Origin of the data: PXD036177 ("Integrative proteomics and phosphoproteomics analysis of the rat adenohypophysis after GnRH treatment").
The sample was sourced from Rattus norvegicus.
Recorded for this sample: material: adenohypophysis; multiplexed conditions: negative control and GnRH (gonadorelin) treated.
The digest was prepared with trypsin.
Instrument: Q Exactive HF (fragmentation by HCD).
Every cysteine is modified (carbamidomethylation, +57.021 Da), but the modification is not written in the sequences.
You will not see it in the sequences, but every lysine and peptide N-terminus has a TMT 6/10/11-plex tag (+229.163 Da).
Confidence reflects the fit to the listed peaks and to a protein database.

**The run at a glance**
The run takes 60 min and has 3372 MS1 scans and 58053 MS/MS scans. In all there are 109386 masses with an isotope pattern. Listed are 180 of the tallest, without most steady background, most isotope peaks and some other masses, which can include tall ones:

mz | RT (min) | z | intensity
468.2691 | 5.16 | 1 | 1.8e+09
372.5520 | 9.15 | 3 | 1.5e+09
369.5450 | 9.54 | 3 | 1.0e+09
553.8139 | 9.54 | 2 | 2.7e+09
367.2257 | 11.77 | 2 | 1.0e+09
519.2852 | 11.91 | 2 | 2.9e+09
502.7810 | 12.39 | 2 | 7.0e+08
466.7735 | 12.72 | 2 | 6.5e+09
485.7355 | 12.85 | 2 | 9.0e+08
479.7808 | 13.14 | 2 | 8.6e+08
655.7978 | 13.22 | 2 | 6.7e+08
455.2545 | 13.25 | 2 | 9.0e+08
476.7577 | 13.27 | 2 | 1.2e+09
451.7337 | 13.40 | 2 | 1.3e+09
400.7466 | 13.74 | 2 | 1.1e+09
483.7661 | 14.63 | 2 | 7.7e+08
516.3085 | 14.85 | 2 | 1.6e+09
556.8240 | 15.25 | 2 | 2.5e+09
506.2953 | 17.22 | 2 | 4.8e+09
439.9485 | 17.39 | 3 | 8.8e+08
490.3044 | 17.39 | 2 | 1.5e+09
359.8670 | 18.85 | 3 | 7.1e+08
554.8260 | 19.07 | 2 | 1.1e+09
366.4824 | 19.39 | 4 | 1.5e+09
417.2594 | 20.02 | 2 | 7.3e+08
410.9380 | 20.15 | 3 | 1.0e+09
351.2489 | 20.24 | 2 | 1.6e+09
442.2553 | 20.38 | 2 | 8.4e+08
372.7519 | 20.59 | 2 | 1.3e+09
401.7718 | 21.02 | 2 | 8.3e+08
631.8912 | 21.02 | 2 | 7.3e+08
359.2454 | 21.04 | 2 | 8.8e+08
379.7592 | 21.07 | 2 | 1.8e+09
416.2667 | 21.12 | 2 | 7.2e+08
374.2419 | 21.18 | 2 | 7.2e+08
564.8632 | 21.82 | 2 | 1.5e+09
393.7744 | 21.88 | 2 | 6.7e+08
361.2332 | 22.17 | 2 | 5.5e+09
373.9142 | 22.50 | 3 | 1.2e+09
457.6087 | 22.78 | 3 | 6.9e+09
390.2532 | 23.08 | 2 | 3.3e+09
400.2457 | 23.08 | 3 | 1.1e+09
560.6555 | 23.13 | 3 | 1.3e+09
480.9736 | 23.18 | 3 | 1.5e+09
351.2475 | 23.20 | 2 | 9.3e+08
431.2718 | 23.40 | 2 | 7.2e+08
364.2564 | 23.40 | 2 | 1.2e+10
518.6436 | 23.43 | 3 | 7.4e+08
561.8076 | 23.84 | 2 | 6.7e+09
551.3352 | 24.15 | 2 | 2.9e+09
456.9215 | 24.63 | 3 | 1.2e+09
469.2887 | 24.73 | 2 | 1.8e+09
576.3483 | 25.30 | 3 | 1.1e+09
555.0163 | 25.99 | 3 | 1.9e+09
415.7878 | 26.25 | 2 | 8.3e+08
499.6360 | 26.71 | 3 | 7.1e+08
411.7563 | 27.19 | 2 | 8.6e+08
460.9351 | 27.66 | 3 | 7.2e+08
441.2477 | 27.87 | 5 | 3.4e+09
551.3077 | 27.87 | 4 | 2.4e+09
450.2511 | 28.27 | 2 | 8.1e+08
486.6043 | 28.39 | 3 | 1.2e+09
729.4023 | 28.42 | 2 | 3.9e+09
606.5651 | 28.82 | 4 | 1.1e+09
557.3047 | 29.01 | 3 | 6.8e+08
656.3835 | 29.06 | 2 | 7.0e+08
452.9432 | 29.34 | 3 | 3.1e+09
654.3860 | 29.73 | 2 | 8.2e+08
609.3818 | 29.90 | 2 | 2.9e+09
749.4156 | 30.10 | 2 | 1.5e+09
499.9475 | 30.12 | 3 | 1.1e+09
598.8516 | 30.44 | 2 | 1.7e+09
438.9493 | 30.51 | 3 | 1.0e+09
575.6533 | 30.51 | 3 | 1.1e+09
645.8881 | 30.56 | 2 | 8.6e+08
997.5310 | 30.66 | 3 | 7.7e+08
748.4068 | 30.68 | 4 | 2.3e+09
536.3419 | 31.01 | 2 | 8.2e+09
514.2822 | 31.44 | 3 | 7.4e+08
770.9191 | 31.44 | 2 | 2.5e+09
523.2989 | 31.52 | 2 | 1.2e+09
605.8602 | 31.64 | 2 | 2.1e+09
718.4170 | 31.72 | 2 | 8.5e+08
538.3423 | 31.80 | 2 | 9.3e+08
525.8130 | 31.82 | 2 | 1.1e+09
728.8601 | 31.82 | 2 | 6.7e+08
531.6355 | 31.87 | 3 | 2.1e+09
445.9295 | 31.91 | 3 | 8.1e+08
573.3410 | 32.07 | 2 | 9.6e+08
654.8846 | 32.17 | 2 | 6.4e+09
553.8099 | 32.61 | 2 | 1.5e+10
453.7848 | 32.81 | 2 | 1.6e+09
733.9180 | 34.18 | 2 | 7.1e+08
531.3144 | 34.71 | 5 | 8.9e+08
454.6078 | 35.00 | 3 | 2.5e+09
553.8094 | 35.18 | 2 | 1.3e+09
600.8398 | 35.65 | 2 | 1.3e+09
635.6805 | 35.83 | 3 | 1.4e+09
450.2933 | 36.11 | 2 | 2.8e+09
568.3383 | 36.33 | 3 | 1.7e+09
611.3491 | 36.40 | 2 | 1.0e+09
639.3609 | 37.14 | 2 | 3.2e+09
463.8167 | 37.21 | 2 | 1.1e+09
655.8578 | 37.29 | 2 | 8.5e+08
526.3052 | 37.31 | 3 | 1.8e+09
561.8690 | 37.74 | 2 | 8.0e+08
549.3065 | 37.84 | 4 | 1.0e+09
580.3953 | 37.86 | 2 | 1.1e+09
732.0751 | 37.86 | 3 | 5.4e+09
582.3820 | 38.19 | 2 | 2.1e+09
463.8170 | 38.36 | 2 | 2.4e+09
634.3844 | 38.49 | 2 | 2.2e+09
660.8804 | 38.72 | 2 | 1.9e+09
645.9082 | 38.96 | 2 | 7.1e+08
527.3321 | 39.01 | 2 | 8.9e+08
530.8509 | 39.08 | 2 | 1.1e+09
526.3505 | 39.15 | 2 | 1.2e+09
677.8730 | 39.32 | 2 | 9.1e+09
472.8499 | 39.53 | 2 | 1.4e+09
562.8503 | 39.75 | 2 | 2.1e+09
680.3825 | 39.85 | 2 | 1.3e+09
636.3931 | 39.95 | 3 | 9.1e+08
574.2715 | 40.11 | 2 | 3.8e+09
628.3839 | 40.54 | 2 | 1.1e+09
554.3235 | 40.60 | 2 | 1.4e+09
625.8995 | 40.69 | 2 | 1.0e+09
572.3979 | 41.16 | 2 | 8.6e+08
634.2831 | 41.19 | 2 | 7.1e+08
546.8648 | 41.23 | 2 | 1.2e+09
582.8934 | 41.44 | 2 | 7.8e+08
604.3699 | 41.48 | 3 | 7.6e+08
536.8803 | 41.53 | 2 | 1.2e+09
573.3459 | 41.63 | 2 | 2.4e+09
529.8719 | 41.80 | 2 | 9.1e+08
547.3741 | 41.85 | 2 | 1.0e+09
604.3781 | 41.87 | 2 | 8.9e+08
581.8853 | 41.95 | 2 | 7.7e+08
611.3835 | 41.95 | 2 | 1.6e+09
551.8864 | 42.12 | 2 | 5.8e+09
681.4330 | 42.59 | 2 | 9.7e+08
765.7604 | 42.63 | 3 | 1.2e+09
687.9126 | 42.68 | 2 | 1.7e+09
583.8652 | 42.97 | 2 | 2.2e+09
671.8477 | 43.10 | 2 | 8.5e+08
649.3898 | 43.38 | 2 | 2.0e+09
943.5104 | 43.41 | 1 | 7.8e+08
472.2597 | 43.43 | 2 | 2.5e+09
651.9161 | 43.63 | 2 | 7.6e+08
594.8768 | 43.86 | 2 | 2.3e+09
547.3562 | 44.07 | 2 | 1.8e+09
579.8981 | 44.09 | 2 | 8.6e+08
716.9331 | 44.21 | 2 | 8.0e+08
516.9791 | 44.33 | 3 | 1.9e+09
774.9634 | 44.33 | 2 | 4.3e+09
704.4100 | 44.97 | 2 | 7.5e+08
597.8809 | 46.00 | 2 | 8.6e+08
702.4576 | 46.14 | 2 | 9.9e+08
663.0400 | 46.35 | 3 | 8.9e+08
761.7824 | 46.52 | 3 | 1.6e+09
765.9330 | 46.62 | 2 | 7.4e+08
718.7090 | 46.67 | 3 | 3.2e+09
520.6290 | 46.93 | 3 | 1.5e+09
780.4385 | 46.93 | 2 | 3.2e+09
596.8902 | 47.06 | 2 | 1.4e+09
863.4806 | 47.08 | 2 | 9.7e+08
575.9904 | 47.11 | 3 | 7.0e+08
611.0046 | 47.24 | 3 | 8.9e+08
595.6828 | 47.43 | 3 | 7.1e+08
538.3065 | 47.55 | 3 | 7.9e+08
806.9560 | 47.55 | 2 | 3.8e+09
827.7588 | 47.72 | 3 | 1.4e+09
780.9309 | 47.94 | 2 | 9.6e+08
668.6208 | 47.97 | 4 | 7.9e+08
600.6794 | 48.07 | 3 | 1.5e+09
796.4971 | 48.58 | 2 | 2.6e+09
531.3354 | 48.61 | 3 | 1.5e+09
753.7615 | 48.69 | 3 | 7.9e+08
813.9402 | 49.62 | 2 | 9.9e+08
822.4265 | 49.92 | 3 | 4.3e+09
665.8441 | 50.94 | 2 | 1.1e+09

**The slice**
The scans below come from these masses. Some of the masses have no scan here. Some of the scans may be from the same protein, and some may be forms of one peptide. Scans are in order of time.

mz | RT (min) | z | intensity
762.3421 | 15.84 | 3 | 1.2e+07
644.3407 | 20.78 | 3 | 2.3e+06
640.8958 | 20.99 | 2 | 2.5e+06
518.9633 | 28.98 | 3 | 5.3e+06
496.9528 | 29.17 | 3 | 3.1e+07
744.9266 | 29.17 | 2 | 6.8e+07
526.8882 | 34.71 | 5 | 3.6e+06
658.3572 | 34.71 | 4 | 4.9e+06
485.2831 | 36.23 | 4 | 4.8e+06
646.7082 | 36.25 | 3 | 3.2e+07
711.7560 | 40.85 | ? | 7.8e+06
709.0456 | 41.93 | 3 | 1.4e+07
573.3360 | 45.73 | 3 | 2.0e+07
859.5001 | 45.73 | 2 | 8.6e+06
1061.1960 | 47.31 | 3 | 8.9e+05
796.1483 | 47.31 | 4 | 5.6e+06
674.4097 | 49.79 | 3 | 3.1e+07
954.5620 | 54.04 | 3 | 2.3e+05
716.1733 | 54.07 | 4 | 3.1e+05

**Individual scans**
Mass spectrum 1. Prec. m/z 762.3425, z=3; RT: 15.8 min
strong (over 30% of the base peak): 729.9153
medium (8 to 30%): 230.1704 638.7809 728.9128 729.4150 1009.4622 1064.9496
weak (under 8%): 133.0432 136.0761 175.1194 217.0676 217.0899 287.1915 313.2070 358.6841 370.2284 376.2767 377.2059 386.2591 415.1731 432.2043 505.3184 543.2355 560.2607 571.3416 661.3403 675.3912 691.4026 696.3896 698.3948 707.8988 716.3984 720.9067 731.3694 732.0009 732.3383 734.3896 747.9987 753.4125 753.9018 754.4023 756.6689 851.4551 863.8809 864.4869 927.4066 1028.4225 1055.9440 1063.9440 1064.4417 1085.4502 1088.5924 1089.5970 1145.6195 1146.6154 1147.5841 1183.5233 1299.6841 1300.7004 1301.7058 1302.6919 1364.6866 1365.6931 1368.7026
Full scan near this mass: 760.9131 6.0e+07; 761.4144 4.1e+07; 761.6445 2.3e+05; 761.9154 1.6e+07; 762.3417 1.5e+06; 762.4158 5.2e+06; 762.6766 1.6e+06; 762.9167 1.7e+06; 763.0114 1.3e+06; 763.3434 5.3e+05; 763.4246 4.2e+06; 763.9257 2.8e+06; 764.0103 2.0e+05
Annotated peaks: [(133.0432, "imm(C(cam))"), (136.0761, "imm(Y)"), (175.1194, "y1"), (230.1704, "cleaved tag"), (287.1915, "b1"), (358.6841, "y5 2+"), (386.2591, "b2"), (415.1731, "y3-NH3"), (432.2043, "y3"), (543.2355, "y4-NH3"), (560.2607, "y4"), (571.3416, "b4"), (638.7809, "y10 2+"), (731.3694, "b5"), (756.6689, "precursor-NH3 3+"), (927.4066, "b14 2+"), (1009.4622, "b7"), (1055.9440, "b16 2+"), (1085.4502, "y8-NH3"), (1183.5233, "b9")]
Likeliest peptide: GVGQCYDSSPCERQPCR
Probability correct: 99%
Source protein: Heparan sulfate proteoglycan 2 (Hspg2, F1LTJ5)

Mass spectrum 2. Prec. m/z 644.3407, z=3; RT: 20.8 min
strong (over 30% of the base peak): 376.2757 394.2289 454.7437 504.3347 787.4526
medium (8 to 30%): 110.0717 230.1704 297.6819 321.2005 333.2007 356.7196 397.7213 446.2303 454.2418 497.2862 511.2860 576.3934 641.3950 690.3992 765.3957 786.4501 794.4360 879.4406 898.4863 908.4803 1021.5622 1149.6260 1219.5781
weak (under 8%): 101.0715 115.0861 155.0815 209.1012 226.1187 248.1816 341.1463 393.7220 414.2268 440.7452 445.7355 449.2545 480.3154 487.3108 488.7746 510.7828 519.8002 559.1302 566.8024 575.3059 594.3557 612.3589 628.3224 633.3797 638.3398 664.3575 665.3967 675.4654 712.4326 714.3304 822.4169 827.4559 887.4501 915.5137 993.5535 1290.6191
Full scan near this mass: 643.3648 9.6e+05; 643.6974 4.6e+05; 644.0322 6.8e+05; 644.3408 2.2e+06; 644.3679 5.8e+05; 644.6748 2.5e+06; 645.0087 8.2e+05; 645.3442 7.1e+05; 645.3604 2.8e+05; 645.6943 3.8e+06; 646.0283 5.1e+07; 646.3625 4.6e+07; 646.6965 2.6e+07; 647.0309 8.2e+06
Annotated peaks: [(101.0715, "imm(Q)"), (110.0717, "imm(H)"), (230.1704, "cleaved tag"), (321.2005, "y3 2+"), (341.1463, "int PQD"), (356.7196, "y4 2+"), (376.2757, "y1"), (414.2268, "y5 2+"), (487.3108, "y2-NH3"), (504.3347, "y2"), (638.3398, "precursor-H2O 3+"), (641.3950, "y3"), (664.3575, "b4"), (712.4326, "y4"), (714.3304, "b12 2+"), (765.3957, "b5"), (822.4169, "b6"), (827.4559, "y5"), (879.4406, "b7"), (1219.5781, "b10"), (1290.6191, "b11")]
Likeliest peptide: AESFTGGPQDAHQK
Probability correct: 99%
Source protein: CREB-regulated transcription coactivator 1 (Crtc1, Q157S1)

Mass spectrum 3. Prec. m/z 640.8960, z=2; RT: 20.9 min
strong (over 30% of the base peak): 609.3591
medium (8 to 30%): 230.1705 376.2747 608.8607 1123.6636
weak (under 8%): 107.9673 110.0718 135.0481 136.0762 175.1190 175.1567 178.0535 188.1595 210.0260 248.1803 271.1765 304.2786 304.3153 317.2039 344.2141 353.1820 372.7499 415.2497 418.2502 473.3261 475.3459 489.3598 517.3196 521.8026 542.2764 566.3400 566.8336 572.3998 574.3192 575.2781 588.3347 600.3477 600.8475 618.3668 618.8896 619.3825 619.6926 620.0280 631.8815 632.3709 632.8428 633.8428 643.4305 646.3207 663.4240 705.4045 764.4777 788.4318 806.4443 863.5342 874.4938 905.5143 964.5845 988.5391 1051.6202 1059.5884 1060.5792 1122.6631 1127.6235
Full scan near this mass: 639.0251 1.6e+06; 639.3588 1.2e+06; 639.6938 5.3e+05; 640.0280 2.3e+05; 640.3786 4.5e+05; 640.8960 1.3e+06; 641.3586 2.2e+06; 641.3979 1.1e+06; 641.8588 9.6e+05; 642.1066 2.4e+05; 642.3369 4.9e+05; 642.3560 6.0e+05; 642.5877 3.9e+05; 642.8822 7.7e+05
Annotated peaks: [(230.1705, "cleaved tag"), (317.2039, "b1"), (376.2747, "y1"), (418.2502, "b2"), (475.3459, "y2"), (517.3196, "b3"), (600.3477, "b4-H2O"), (618.3668, "b4"), (631.8815, "precursor-H2O 2+"), (632.3709, "precursor-NH3 2+"), (663.4240, "y4"), (705.4045, "b5"), (764.4777, "y5"), (788.4318, "b6-H2O"), (806.4443, "b6"), (863.5342, "y6"), (905.5143, "b7"), (964.5845, "y7")]
Likeliest peptide: STVTSTVK
Probability correct: 99%
Source protein: Signal recognition particle receptor subunit alpha (Srpra, Q3KRC3)

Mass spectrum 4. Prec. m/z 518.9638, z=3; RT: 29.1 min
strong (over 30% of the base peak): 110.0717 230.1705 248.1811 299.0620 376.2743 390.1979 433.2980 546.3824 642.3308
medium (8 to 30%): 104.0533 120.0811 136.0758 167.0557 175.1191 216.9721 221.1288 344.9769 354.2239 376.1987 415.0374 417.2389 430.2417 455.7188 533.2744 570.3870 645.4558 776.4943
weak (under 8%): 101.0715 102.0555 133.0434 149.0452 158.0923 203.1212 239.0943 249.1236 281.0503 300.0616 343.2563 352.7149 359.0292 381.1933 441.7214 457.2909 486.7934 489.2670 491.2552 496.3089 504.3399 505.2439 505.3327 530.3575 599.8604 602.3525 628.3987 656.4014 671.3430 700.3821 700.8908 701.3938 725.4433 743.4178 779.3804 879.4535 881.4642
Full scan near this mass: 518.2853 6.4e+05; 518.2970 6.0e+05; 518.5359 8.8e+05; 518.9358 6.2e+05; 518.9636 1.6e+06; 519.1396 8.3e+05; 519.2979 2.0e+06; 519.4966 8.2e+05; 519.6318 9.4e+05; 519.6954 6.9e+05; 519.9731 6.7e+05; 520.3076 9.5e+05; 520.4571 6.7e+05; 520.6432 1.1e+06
Annotated peaks: [(102.0555, "imm(E)"), (104.0533, "imm(M)"), (110.0717, "imm(H)"), (230.1705, "cleaved tag"), (376.2743, "y1"), (381.1933, "b5-H2O 2+"), (390.1979, "b5 2+"), (430.2417, "b2"), (433.2980, "y2"), (455.7188, "b6 2+"), (505.2439, "b7 2+"), (546.3824, "y3"), (642.3308, "b4"), (645.4558, "y4"), (776.4943, "y5"), (779.3804, "b5")]
Likeliest peptide: AEPDHMVLGK
Probability correct: 99%
Source protein: Isoleucine--tRNA ligase, cytoplasmic (Iars1, F1LS86)

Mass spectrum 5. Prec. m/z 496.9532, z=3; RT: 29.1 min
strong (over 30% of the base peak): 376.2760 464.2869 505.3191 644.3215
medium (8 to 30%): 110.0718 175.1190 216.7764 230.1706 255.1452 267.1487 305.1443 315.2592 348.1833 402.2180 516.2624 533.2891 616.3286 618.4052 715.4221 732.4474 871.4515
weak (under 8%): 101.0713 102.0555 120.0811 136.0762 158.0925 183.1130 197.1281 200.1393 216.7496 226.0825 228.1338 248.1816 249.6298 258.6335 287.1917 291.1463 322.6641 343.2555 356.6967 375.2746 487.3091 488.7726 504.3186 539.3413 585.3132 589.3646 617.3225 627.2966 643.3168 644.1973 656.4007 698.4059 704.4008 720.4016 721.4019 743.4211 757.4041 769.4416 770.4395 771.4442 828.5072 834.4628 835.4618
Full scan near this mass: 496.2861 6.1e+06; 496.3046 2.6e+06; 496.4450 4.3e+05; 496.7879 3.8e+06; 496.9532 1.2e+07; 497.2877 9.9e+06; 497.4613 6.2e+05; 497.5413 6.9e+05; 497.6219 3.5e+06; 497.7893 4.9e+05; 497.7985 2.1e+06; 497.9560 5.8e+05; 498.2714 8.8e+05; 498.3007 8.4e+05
Annotated peaks: [(101.0713, "imm(Q)"), (102.0555, "imm(E)"), (200.1393, "int LN-CO"), (228.1338, "int LN"), (230.1706, "cleaved tag"), (287.1917, "b1"), (376.2760, "y1"), (402.2180, "b2"), (487.3091, "y2-H2O"), (505.3191, "y2"), (516.2624, "b3"), (616.3286, "a4"), (618.4052, "y3"), (627.2966, "b4-NH3"), (644.3215, "b4"), (715.4221, "y4-NH3"), (732.4474, "y4"), (757.4041, "b5"), (828.5072, "y5-NH3"), (871.4515, "b6")]
Likeliest peptide: GDNQLNLEK
Probability correct: 99%
Source protein: Isoleucine--tRNA ligase, cytoplasmic (Iars1, F1LS86)

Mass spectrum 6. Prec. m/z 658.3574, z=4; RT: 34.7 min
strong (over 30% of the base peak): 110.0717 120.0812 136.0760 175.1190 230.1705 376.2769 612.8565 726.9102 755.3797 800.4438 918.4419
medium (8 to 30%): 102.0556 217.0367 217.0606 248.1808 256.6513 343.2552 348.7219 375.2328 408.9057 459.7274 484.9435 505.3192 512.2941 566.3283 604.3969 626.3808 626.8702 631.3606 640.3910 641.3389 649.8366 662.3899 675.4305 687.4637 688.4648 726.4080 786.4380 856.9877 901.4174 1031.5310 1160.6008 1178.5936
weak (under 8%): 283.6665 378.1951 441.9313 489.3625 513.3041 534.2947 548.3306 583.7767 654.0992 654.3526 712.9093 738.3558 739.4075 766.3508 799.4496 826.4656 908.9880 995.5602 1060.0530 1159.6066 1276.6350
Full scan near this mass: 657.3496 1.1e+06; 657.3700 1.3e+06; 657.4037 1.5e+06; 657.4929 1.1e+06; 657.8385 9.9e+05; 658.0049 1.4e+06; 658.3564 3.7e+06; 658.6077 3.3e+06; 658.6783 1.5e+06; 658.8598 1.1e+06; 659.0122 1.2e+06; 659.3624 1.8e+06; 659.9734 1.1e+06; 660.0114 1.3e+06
Annotated peaks: [(102.0556, "imm(E)"), (110.0717, "imm(H)"), (120.0812, "imm(F)"), (136.0760, "imm(Y)"), (175.1190, "y1"), (230.1705, "cleaved tag"), (256.6513, "y4 2+"), (343.2552, "b1"), (375.2328, "y3"), (378.1951, "y6 2+"), (408.9057, "b6 3+"), (441.9313, "b7 3+"), (459.7274, "y7 2+"), (484.9435, "b8 3+"), (512.2941, "y4"), (548.3306, "b5 2+"), (612.8565, "b6 2+"), (641.3389, "y5"), (654.0992, "precursor-NH3 4+"), (654.3526, "precursor-NH3 4+ 13C"), (662.3899, "b7 2+"), (726.9102, "b8 2+"), (738.3558, "y6-NH3"), (755.3797, "y6"), (800.4438, "b9 2+"), (856.9877, "b10 2+"), (901.4174, "y7-NH3"), (918.4419, "y7"), (1031.5310, "y8"), (1060.0530, "b13 2+"), (1160.6008, "y9-H2O"), (1178.5936, "y9")]
Likeliest peptide: LHKEEEVEFLYNEHTVR
Probability correct: 99%
Source protein: Isoleucine--tRNA ligase, cytoplasmic (Iars1, F1LS86)

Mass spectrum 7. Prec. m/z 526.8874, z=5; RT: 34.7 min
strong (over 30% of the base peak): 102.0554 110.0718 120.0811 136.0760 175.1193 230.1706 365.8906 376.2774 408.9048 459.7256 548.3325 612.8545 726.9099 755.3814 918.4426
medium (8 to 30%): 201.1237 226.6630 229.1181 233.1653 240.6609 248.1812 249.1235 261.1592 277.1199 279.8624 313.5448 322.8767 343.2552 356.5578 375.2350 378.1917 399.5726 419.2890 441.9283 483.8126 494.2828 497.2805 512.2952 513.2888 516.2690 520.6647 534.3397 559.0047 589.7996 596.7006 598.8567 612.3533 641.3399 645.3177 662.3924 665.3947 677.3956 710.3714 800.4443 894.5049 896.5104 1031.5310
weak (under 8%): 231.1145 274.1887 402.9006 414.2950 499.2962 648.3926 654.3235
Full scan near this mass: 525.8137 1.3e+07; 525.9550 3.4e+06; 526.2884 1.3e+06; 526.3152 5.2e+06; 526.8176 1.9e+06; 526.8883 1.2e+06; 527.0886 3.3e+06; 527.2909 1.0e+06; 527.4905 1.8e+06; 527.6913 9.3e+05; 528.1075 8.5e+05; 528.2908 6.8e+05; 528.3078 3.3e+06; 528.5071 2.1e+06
Same neutral mass as scan 6, at another charge and at about the same time. Recurring here: that scan's y3, y4, y5, y6, y6 2+, y7, y7 2+ and y8.
Annotated peaks: [(102.0554, "imm(E)"), (110.0718, "imm(H)"), (120.0811, "imm(F)"), (136.0760, "imm(Y)"), (175.1193, "y1"), (201.1237, "int TV"), (229.1181, "int EV"), (230.1706, "cleaved tag"), (233.1653, "int FL-CO"), (240.6609, "b2 2+"), (249.1235, "int EF-CO"), (261.1592, "int FL"), (274.1887, "y2"), (277.1199, "int EF"), (279.8624, "b3 3+"), (322.8767, "b4 3+"), (343.2552, "b1"), (365.8906, "b5 3+"), (375.2350, "y3"), (378.1917, "y6 2+"), (408.9048, "b6 3+"), (419.2890, "b3 2+"), (441.9283, "b7 3+"), (459.7256, "y7 2+"), (483.8126, "b4 2+"), (494.2828, "y4-H2O"), (512.2952, "y4"), (516.2690, "y8 2+"), (548.3325, "b5 2+"), (589.7996, "y9 2+"), (612.8545, "b6 2+"), (641.3399, "y5"), (645.3177, "y10-H2O 2+"), (654.3235, "y10 2+"), (662.3924, "b7 2+"), (726.9099, "b8 2+"), (755.3814, "y6"), (800.4443, "b9 2+"), (918.4426, "y7"), (1031.5310, "y8")]
Likeliest peptide: LHKEEEVEFLYNEHTVR
Probability correct: 99%
Source protein: Isoleucine--tRNA ligase, cytoplasmic (Iars1, F1LS86)

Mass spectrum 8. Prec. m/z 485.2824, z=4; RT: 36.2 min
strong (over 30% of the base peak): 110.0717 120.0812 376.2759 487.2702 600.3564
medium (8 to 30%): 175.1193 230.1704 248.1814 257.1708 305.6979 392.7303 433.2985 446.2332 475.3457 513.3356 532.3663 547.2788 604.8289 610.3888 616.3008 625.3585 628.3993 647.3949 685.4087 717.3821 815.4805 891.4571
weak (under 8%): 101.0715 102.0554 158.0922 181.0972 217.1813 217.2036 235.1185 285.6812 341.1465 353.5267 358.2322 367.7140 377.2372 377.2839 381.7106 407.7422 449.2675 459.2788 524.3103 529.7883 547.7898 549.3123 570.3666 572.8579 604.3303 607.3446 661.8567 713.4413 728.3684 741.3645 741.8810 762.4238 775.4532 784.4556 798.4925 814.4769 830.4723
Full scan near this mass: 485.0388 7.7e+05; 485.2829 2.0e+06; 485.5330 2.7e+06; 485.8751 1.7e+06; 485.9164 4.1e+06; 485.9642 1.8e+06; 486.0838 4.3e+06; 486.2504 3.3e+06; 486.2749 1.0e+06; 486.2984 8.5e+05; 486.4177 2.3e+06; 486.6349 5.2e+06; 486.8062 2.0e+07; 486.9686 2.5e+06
Annotated peaks: [(101.0715, "imm(Q)"), (102.0554, "imm(E)"), (110.0717, "imm(H)"), (230.1704, "cleaved tag"), (358.2322, "b1"), (376.2759, "y1"), (392.7303, "y5 2+"), (449.2675, "y6 2+"), (459.2788, "a2"), (475.3457, "y2"), (487.2702, "b2"), (532.3663, "y3"), (549.3123, "y8 2+"), (600.3564, "b3"), (604.3303, "y9-H2O 2+"), (604.8289, "y9-NH3 2+"), (647.3949, "y4"), (713.4413, "b4"), (784.4556, "y5")]
Likeliest peptide: QELIQAEIHN(+0.98)GVK
Probability correct: 99%
Source protein: Aminoacyl tRNA synthetase complex-interacting multifunctional protein 1 (Aimp1, Q4G079)

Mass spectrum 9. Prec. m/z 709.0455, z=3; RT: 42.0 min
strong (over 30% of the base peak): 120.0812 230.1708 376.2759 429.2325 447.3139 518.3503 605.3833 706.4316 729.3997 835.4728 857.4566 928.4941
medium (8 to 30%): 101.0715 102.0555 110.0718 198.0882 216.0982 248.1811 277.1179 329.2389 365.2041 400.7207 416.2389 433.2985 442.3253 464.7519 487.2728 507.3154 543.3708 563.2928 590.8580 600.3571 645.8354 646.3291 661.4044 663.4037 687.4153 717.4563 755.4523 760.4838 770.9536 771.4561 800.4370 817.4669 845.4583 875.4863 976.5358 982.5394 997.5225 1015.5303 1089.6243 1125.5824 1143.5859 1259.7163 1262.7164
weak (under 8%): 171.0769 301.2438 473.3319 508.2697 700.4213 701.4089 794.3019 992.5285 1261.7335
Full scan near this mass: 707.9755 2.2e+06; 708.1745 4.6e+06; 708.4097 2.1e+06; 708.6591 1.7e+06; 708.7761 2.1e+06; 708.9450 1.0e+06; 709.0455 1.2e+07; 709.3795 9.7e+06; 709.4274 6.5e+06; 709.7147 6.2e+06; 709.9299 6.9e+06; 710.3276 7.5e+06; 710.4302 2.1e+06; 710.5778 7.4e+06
Annotated peaks: [(101.0715, "imm(Q)"), (102.0555, "imm(E)"), (120.0812, "imm(F)"), (198.0882, "int SQ-H2O"), (216.0982, "int SQ"), (230.1708, "cleaved tag"), (277.1179, "int FE"), (376.2759, "y1"), (416.2389, "b2"), (447.3139, "y2"), (487.2728, "b3"), (518.3503, "y3"), (600.3571, "b4"), (605.3833, "y4"), (701.4089, "a5"), (706.4316, "y5"), (729.3997, "b5"), (800.4370, "b6"), (817.4669, "y6-H2O"), (835.4728, "y6"), (857.4566, "b7"), (928.4941, "b8"), (982.5394, "y7"), (997.5225, "b9-H2O"), (1015.5303, "b9"), (1125.5824, "b10-H2O"), (1143.5859, "b10")]
Likeliest peptide: ADALQ(+0.98)AGASQFETSAAK
Probability correct: 99%
Source protein: Vesicle-associated membrane protein 2 (Vamp2, P63045) (or a close relative)

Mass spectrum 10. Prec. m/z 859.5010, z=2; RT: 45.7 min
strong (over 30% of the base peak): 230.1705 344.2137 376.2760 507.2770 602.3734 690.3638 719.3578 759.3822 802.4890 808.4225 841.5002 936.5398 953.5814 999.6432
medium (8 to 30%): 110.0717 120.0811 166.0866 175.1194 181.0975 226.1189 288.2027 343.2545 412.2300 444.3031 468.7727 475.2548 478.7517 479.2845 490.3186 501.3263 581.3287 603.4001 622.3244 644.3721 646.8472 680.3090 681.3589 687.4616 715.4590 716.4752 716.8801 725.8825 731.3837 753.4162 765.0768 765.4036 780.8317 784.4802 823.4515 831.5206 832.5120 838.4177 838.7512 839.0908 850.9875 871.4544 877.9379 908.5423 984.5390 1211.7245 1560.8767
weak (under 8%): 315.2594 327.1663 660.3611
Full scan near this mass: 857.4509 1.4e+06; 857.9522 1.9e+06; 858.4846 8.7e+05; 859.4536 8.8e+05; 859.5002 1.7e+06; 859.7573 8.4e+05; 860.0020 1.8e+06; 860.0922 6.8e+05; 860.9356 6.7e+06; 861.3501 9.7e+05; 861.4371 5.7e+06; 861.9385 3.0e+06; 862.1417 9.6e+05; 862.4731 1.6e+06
Annotated peaks: [(230.1705, "cleaved tag"), (344.2137, "b1"), (376.2760, "y1"), (479.2845, "a2"), (490.3186, "y2"), (507.2770, "b2"), (603.4001, "y3"), (719.3578, "b4"), (850.9875, "precursor-NH3 2+"), (999.6432, "y7"), (1211.7245, "y9")]
Likeliest peptide: NYPDPVSIINK
Probability correct: 99%
Source protein: Isoleucine--tRNA ligase, cytoplasmic (Iars1, F1LS86)

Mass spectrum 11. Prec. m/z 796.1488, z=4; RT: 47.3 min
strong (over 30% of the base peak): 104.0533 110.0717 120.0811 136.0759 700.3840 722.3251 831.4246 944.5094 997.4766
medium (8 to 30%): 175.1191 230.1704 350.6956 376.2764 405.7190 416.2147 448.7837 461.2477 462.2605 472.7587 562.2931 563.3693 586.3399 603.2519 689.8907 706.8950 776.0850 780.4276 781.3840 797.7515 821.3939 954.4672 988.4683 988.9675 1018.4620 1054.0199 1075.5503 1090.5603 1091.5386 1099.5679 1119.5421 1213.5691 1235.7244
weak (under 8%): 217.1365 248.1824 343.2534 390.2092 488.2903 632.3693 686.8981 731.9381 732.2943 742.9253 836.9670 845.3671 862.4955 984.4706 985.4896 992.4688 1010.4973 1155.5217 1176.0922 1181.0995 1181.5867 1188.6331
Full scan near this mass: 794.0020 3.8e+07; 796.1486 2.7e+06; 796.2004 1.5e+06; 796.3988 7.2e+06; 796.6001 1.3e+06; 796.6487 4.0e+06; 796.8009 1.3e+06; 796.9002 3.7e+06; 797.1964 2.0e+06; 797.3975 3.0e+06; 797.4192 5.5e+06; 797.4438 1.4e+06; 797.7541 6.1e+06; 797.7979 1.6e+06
Annotated peaks: [(104.0533, "imm(M)"), (136.0759, "imm(Y)"), (175.1191, "y1"), (230.1704, "cleaved tag"), (343.2534, "b1"), (390.2092, "y3"), (461.2477, "y4"), (562.2931, "y5"), (586.3399, "b3"), (700.3840, "b4"), (722.3251, "y6"), (821.3939, "y7"), (831.4246, "b5"), (944.5094, "b6"), (984.4706, "y8"), (988.4683, "y18-H2O 2+"), (988.9675, "y18-NH3 2+"), (997.4766, "y18 2+"), (1054.0199, "y19 2+"), (1075.5503, "b7"), (1090.5603, "b18-H2O 2+"), (1099.5679, "b18 2+"), (1119.5421, "y20 2+"), (1176.0922, "y21 2+"), (1181.0995, "b19 2+"), (1188.6331, "b8"), (1213.5691, "y11")]
Likeliest peptide: LENNMLMLPSVRPEDAGTYVCTATNR
Probability correct: 99%
Source protein: Heparan sulfate proteoglycan 2 (Hspg2, F1LTJ5)

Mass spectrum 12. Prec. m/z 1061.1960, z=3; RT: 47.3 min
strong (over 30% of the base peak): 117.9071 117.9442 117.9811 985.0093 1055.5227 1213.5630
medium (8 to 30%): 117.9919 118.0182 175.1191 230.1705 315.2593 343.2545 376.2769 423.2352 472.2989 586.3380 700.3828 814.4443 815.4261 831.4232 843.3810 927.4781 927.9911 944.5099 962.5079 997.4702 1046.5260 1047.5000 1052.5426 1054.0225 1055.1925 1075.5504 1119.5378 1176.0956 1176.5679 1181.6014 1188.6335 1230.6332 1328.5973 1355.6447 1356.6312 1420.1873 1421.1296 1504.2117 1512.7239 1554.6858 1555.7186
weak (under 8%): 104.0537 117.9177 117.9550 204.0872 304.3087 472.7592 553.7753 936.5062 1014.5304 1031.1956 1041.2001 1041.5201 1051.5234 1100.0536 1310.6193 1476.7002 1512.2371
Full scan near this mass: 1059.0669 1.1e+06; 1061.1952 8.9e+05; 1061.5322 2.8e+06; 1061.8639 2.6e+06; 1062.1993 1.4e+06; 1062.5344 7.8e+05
The same neutral mass as scan 11, at another charge and at about the same time. Shared peaks include scan 11's b7, b8, y1, y11, y18 2+, y19 2+, y20 2+ and y21 2+.
Annotated peaks: [(104.0537, "imm(M)"), (175.1191, "y1"), (230.1705, "cleaved tag"), (315.2593, "a1"), (343.2545, "b1"), (472.2989, "b2"), (586.3380, "b3"), (700.3828, "b4"), (814.4443, "b12 2+"), (831.4232, "b5"), (944.5099, "b6"), (985.0093, "b15 2+"), (997.4702, "y18 2+"), (1054.0225, "y19 2+"), (1055.1925, "precursor-H2O 3+"), (1055.5227, "precursor-NH3 3+"), (1075.5504, "b7"), (1119.5378, "y20 2+"), (1176.0956, "y21 2+"), (1188.6335, "b8"), (1213.5630, "y11"), (1230.6332, "b20 2+"), (1328.5973, "y12"), (1355.6447, "y24 2+"), (1504.2117, "b25 2+"), (1554.6858, "y14")]
Likeliest peptide: LENNMLMLPSVRPEDAGTYVCTATNR
Probability correct: 99%
Source protein: Heparan sulfate proteoglycan 2 (Hspg2, F1LTJ5)

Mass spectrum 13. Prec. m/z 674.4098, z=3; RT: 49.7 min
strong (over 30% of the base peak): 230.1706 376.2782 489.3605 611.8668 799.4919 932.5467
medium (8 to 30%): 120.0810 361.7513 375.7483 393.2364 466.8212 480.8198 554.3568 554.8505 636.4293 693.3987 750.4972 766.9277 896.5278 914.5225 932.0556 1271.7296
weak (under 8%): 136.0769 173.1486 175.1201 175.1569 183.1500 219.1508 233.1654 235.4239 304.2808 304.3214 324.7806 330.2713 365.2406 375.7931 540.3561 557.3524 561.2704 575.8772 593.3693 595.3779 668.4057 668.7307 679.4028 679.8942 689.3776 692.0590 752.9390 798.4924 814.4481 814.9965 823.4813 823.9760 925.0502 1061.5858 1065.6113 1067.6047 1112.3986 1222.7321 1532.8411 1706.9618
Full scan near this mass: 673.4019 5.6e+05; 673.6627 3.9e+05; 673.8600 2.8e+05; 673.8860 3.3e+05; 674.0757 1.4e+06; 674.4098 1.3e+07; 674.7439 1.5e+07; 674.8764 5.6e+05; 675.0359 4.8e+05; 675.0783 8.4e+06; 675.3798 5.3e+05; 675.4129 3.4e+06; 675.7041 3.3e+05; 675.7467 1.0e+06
Annotated peaks: [(120.0810, "imm(F)"), (136.0769, "imm(Y)"), (230.1706, "cleaved tag"), (365.2406, "a1"), (375.7483, "b2 2+"), (376.2782, "y1"), (393.2364, "b1"), (480.8198, "b4 2+"), (489.3605, "y2"), (554.3568, "b5 2+"), (611.8668, "b6 2+"), (636.4293, "y3"), (668.4057, "precursor-H2O 3+"), (668.7307, "precursor-NH3 3+"), (693.3987, "b7 2+"), (750.4972, "b2"), (766.9277, "b8 2+"), (799.4919, "y4"), (814.9965, "y9 2+"), (823.4813, "b9 2+"), (823.9760, "b9 2+ 13C"), (914.5225, "y5"), (1061.5858, "y6"), (1222.7321, "b6"), (1271.7296, "y8"), (1532.8411, "b8")]
Likeliest peptide: YKPLFDYFIK
Probability correct: 99%
Source protein: Isoleucine--tRNA ligase, cytoplasmic (Iars1, F1LS86)

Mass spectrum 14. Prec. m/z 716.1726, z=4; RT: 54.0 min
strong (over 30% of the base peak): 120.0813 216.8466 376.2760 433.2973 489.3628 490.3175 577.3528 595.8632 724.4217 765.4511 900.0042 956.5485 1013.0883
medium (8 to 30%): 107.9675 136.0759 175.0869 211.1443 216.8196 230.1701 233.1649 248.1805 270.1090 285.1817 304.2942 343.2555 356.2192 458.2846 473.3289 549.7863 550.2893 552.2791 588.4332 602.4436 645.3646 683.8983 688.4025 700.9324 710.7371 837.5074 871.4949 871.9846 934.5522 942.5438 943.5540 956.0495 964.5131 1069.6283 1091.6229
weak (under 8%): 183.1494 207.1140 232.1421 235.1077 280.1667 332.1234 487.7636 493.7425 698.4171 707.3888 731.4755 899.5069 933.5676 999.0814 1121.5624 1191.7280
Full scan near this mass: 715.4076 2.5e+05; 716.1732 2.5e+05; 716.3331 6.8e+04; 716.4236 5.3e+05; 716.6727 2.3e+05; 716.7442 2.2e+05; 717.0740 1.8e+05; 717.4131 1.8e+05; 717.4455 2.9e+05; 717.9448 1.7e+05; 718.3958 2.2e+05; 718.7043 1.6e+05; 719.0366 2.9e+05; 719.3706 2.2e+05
Annotated peaks: [(120.0813, "imm(F)"), (183.1494, "int PL-CO"), (207.1140, "int FS-CO"), (211.1443, "int PL"), (230.1701, "cleaved tag"), (235.1077, "int FS"), (270.1090, "int PDG"), (343.2555, "b1"), (376.2760, "y1"), (433.2973, "y2"), (458.2846, "b2"), (490.3175, "y3"), (577.3528, "y4"), (595.8632, "b6 2+"), (700.9324, "b8 2+"), (707.3888, "y5-NH3"), (724.4217, "y5"), (765.4511, "b9 2+"), (837.5074, "y6"), (871.4949, "b11 2+"), (900.0042, "b12 2+"), (933.5676, "y7-NH3"), (956.5485, "b13 2+"), (1013.0883, "b14 2+"), (1069.6283, "b15 2+")]
Likeliest peptide: LDVEFKPLEPDGILLFSGGK
Probability correct: 99%
Source protein: Heparan sulfate proteoglycan 2 (Hspg2, F1LTJ5)

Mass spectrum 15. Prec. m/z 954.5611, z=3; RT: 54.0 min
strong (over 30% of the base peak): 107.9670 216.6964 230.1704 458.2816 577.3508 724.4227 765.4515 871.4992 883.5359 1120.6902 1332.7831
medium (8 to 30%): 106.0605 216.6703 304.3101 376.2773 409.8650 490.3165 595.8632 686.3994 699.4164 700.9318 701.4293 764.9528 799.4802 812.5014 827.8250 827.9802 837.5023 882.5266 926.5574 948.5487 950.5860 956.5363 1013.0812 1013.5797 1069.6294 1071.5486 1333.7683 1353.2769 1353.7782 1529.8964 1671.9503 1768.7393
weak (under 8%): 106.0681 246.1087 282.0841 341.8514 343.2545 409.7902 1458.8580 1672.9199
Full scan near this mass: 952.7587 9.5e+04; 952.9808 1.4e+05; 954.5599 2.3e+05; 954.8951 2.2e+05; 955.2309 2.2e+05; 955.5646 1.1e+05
The same neutral mass as scan 14, in a different charge state and at about the same time. Recurring here: scan 14's b13 2+, b14 2+, b15 2+, y1, y3, y4, y5 and y6.
Annotated peaks: [(230.1704, "cleaved tag"), (343.2545, "b1"), (376.2773, "y1"), (458.2816, "b2"), (490.3165, "y3"), (577.3508, "y4"), (595.8632, "b6 2+"), (686.3994, "b4"), (700.9318, "b8 2+"), (701.4293, "b8 2+ 13C"), (724.4227, "y5"), (765.4515, "b9 2+"), (837.5023, "y6"), (871.4992, "b11 2+"), (948.5487, "precursor-H2O 3+"), (950.5860, "y7"), (956.5363, "b13 2+"), (1013.0812, "b14 2+"), (1013.5797, "b14 2+ 13C"), (1069.6294, "b15 2+"), (1120.6902, "y9"), (1332.7831, "y11"), (1529.8964, "b9"), (1671.9503, "y14")]
Likeliest peptide: LDVEFKPLEPDGILLFSGGK
Probability correct: 99%
Source protein: Heparan sulfate proteoglycan 2 (Hspg2, F1LTJ5)

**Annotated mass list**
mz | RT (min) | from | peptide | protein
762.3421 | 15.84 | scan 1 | GVGQCYDSSPCERQPCR | Hspg2
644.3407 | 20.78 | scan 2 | AESFTGGPQDAHQK | Crtc1
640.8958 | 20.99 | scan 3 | STVTSTVK | Srpra
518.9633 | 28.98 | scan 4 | AEPDHMVLGK | Iars1
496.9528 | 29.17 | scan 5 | GDNQLNLEK | Iars1
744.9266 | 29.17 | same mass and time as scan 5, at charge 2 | GDNQLNLEK | Iars1
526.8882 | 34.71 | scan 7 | LHKEEEVEFLYNEHTVR | Iars1
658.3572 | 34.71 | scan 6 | LHKEEEVEFLYNEHTVR | Iars1
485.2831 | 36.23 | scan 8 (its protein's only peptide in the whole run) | QELIQAEIHN(+0.98)GVK | Aimp1 (rests on one peptide)
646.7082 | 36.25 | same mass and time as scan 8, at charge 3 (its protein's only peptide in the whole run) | QELIQAEIHN(+0.98)GVK | Aimp1 (rests on one peptide)
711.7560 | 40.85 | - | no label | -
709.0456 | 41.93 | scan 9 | ADALQ(+0.98)AGASQFETSAAK | Vamp2 (or a close relative)
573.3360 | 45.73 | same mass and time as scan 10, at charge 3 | NYPDPVSIINK | Iars1
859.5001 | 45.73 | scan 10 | NYPDPVSIINK | Iars1
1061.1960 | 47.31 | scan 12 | LENNMLMLPSVRPEDAGTYVCTATNR | Hspg2
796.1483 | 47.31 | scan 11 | LENNMLMLPSVRPEDAGTYVCTATNR | Hspg2
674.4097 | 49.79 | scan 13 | YKPLFDYFIK | Iars1
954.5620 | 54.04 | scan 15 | LDVEFKPLEPDGILLFSGGK | Hspg2
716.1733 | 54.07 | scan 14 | LDVEFKPLEPDGILLFSGGK | Hspg2

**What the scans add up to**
- Scans 1, 11, 12, 14 and 15: 3 peptides of Heparan sulfate proteoglycan 2 (Hspg2, F1LTJ5). These scans cover residues 3633-3658, 3971-3990 and 4116-4132 of its 4408 residues.
- Scans 4, 5, 6, 7, 10 and 13: 5 peptides of Isoleucine--tRNA ligase, cytoplasmic (Iars1, F1LS86). These scans cover residues 289-298, 607-617, 670-686, 894-903 and 1105-1113 of its 1262 residues.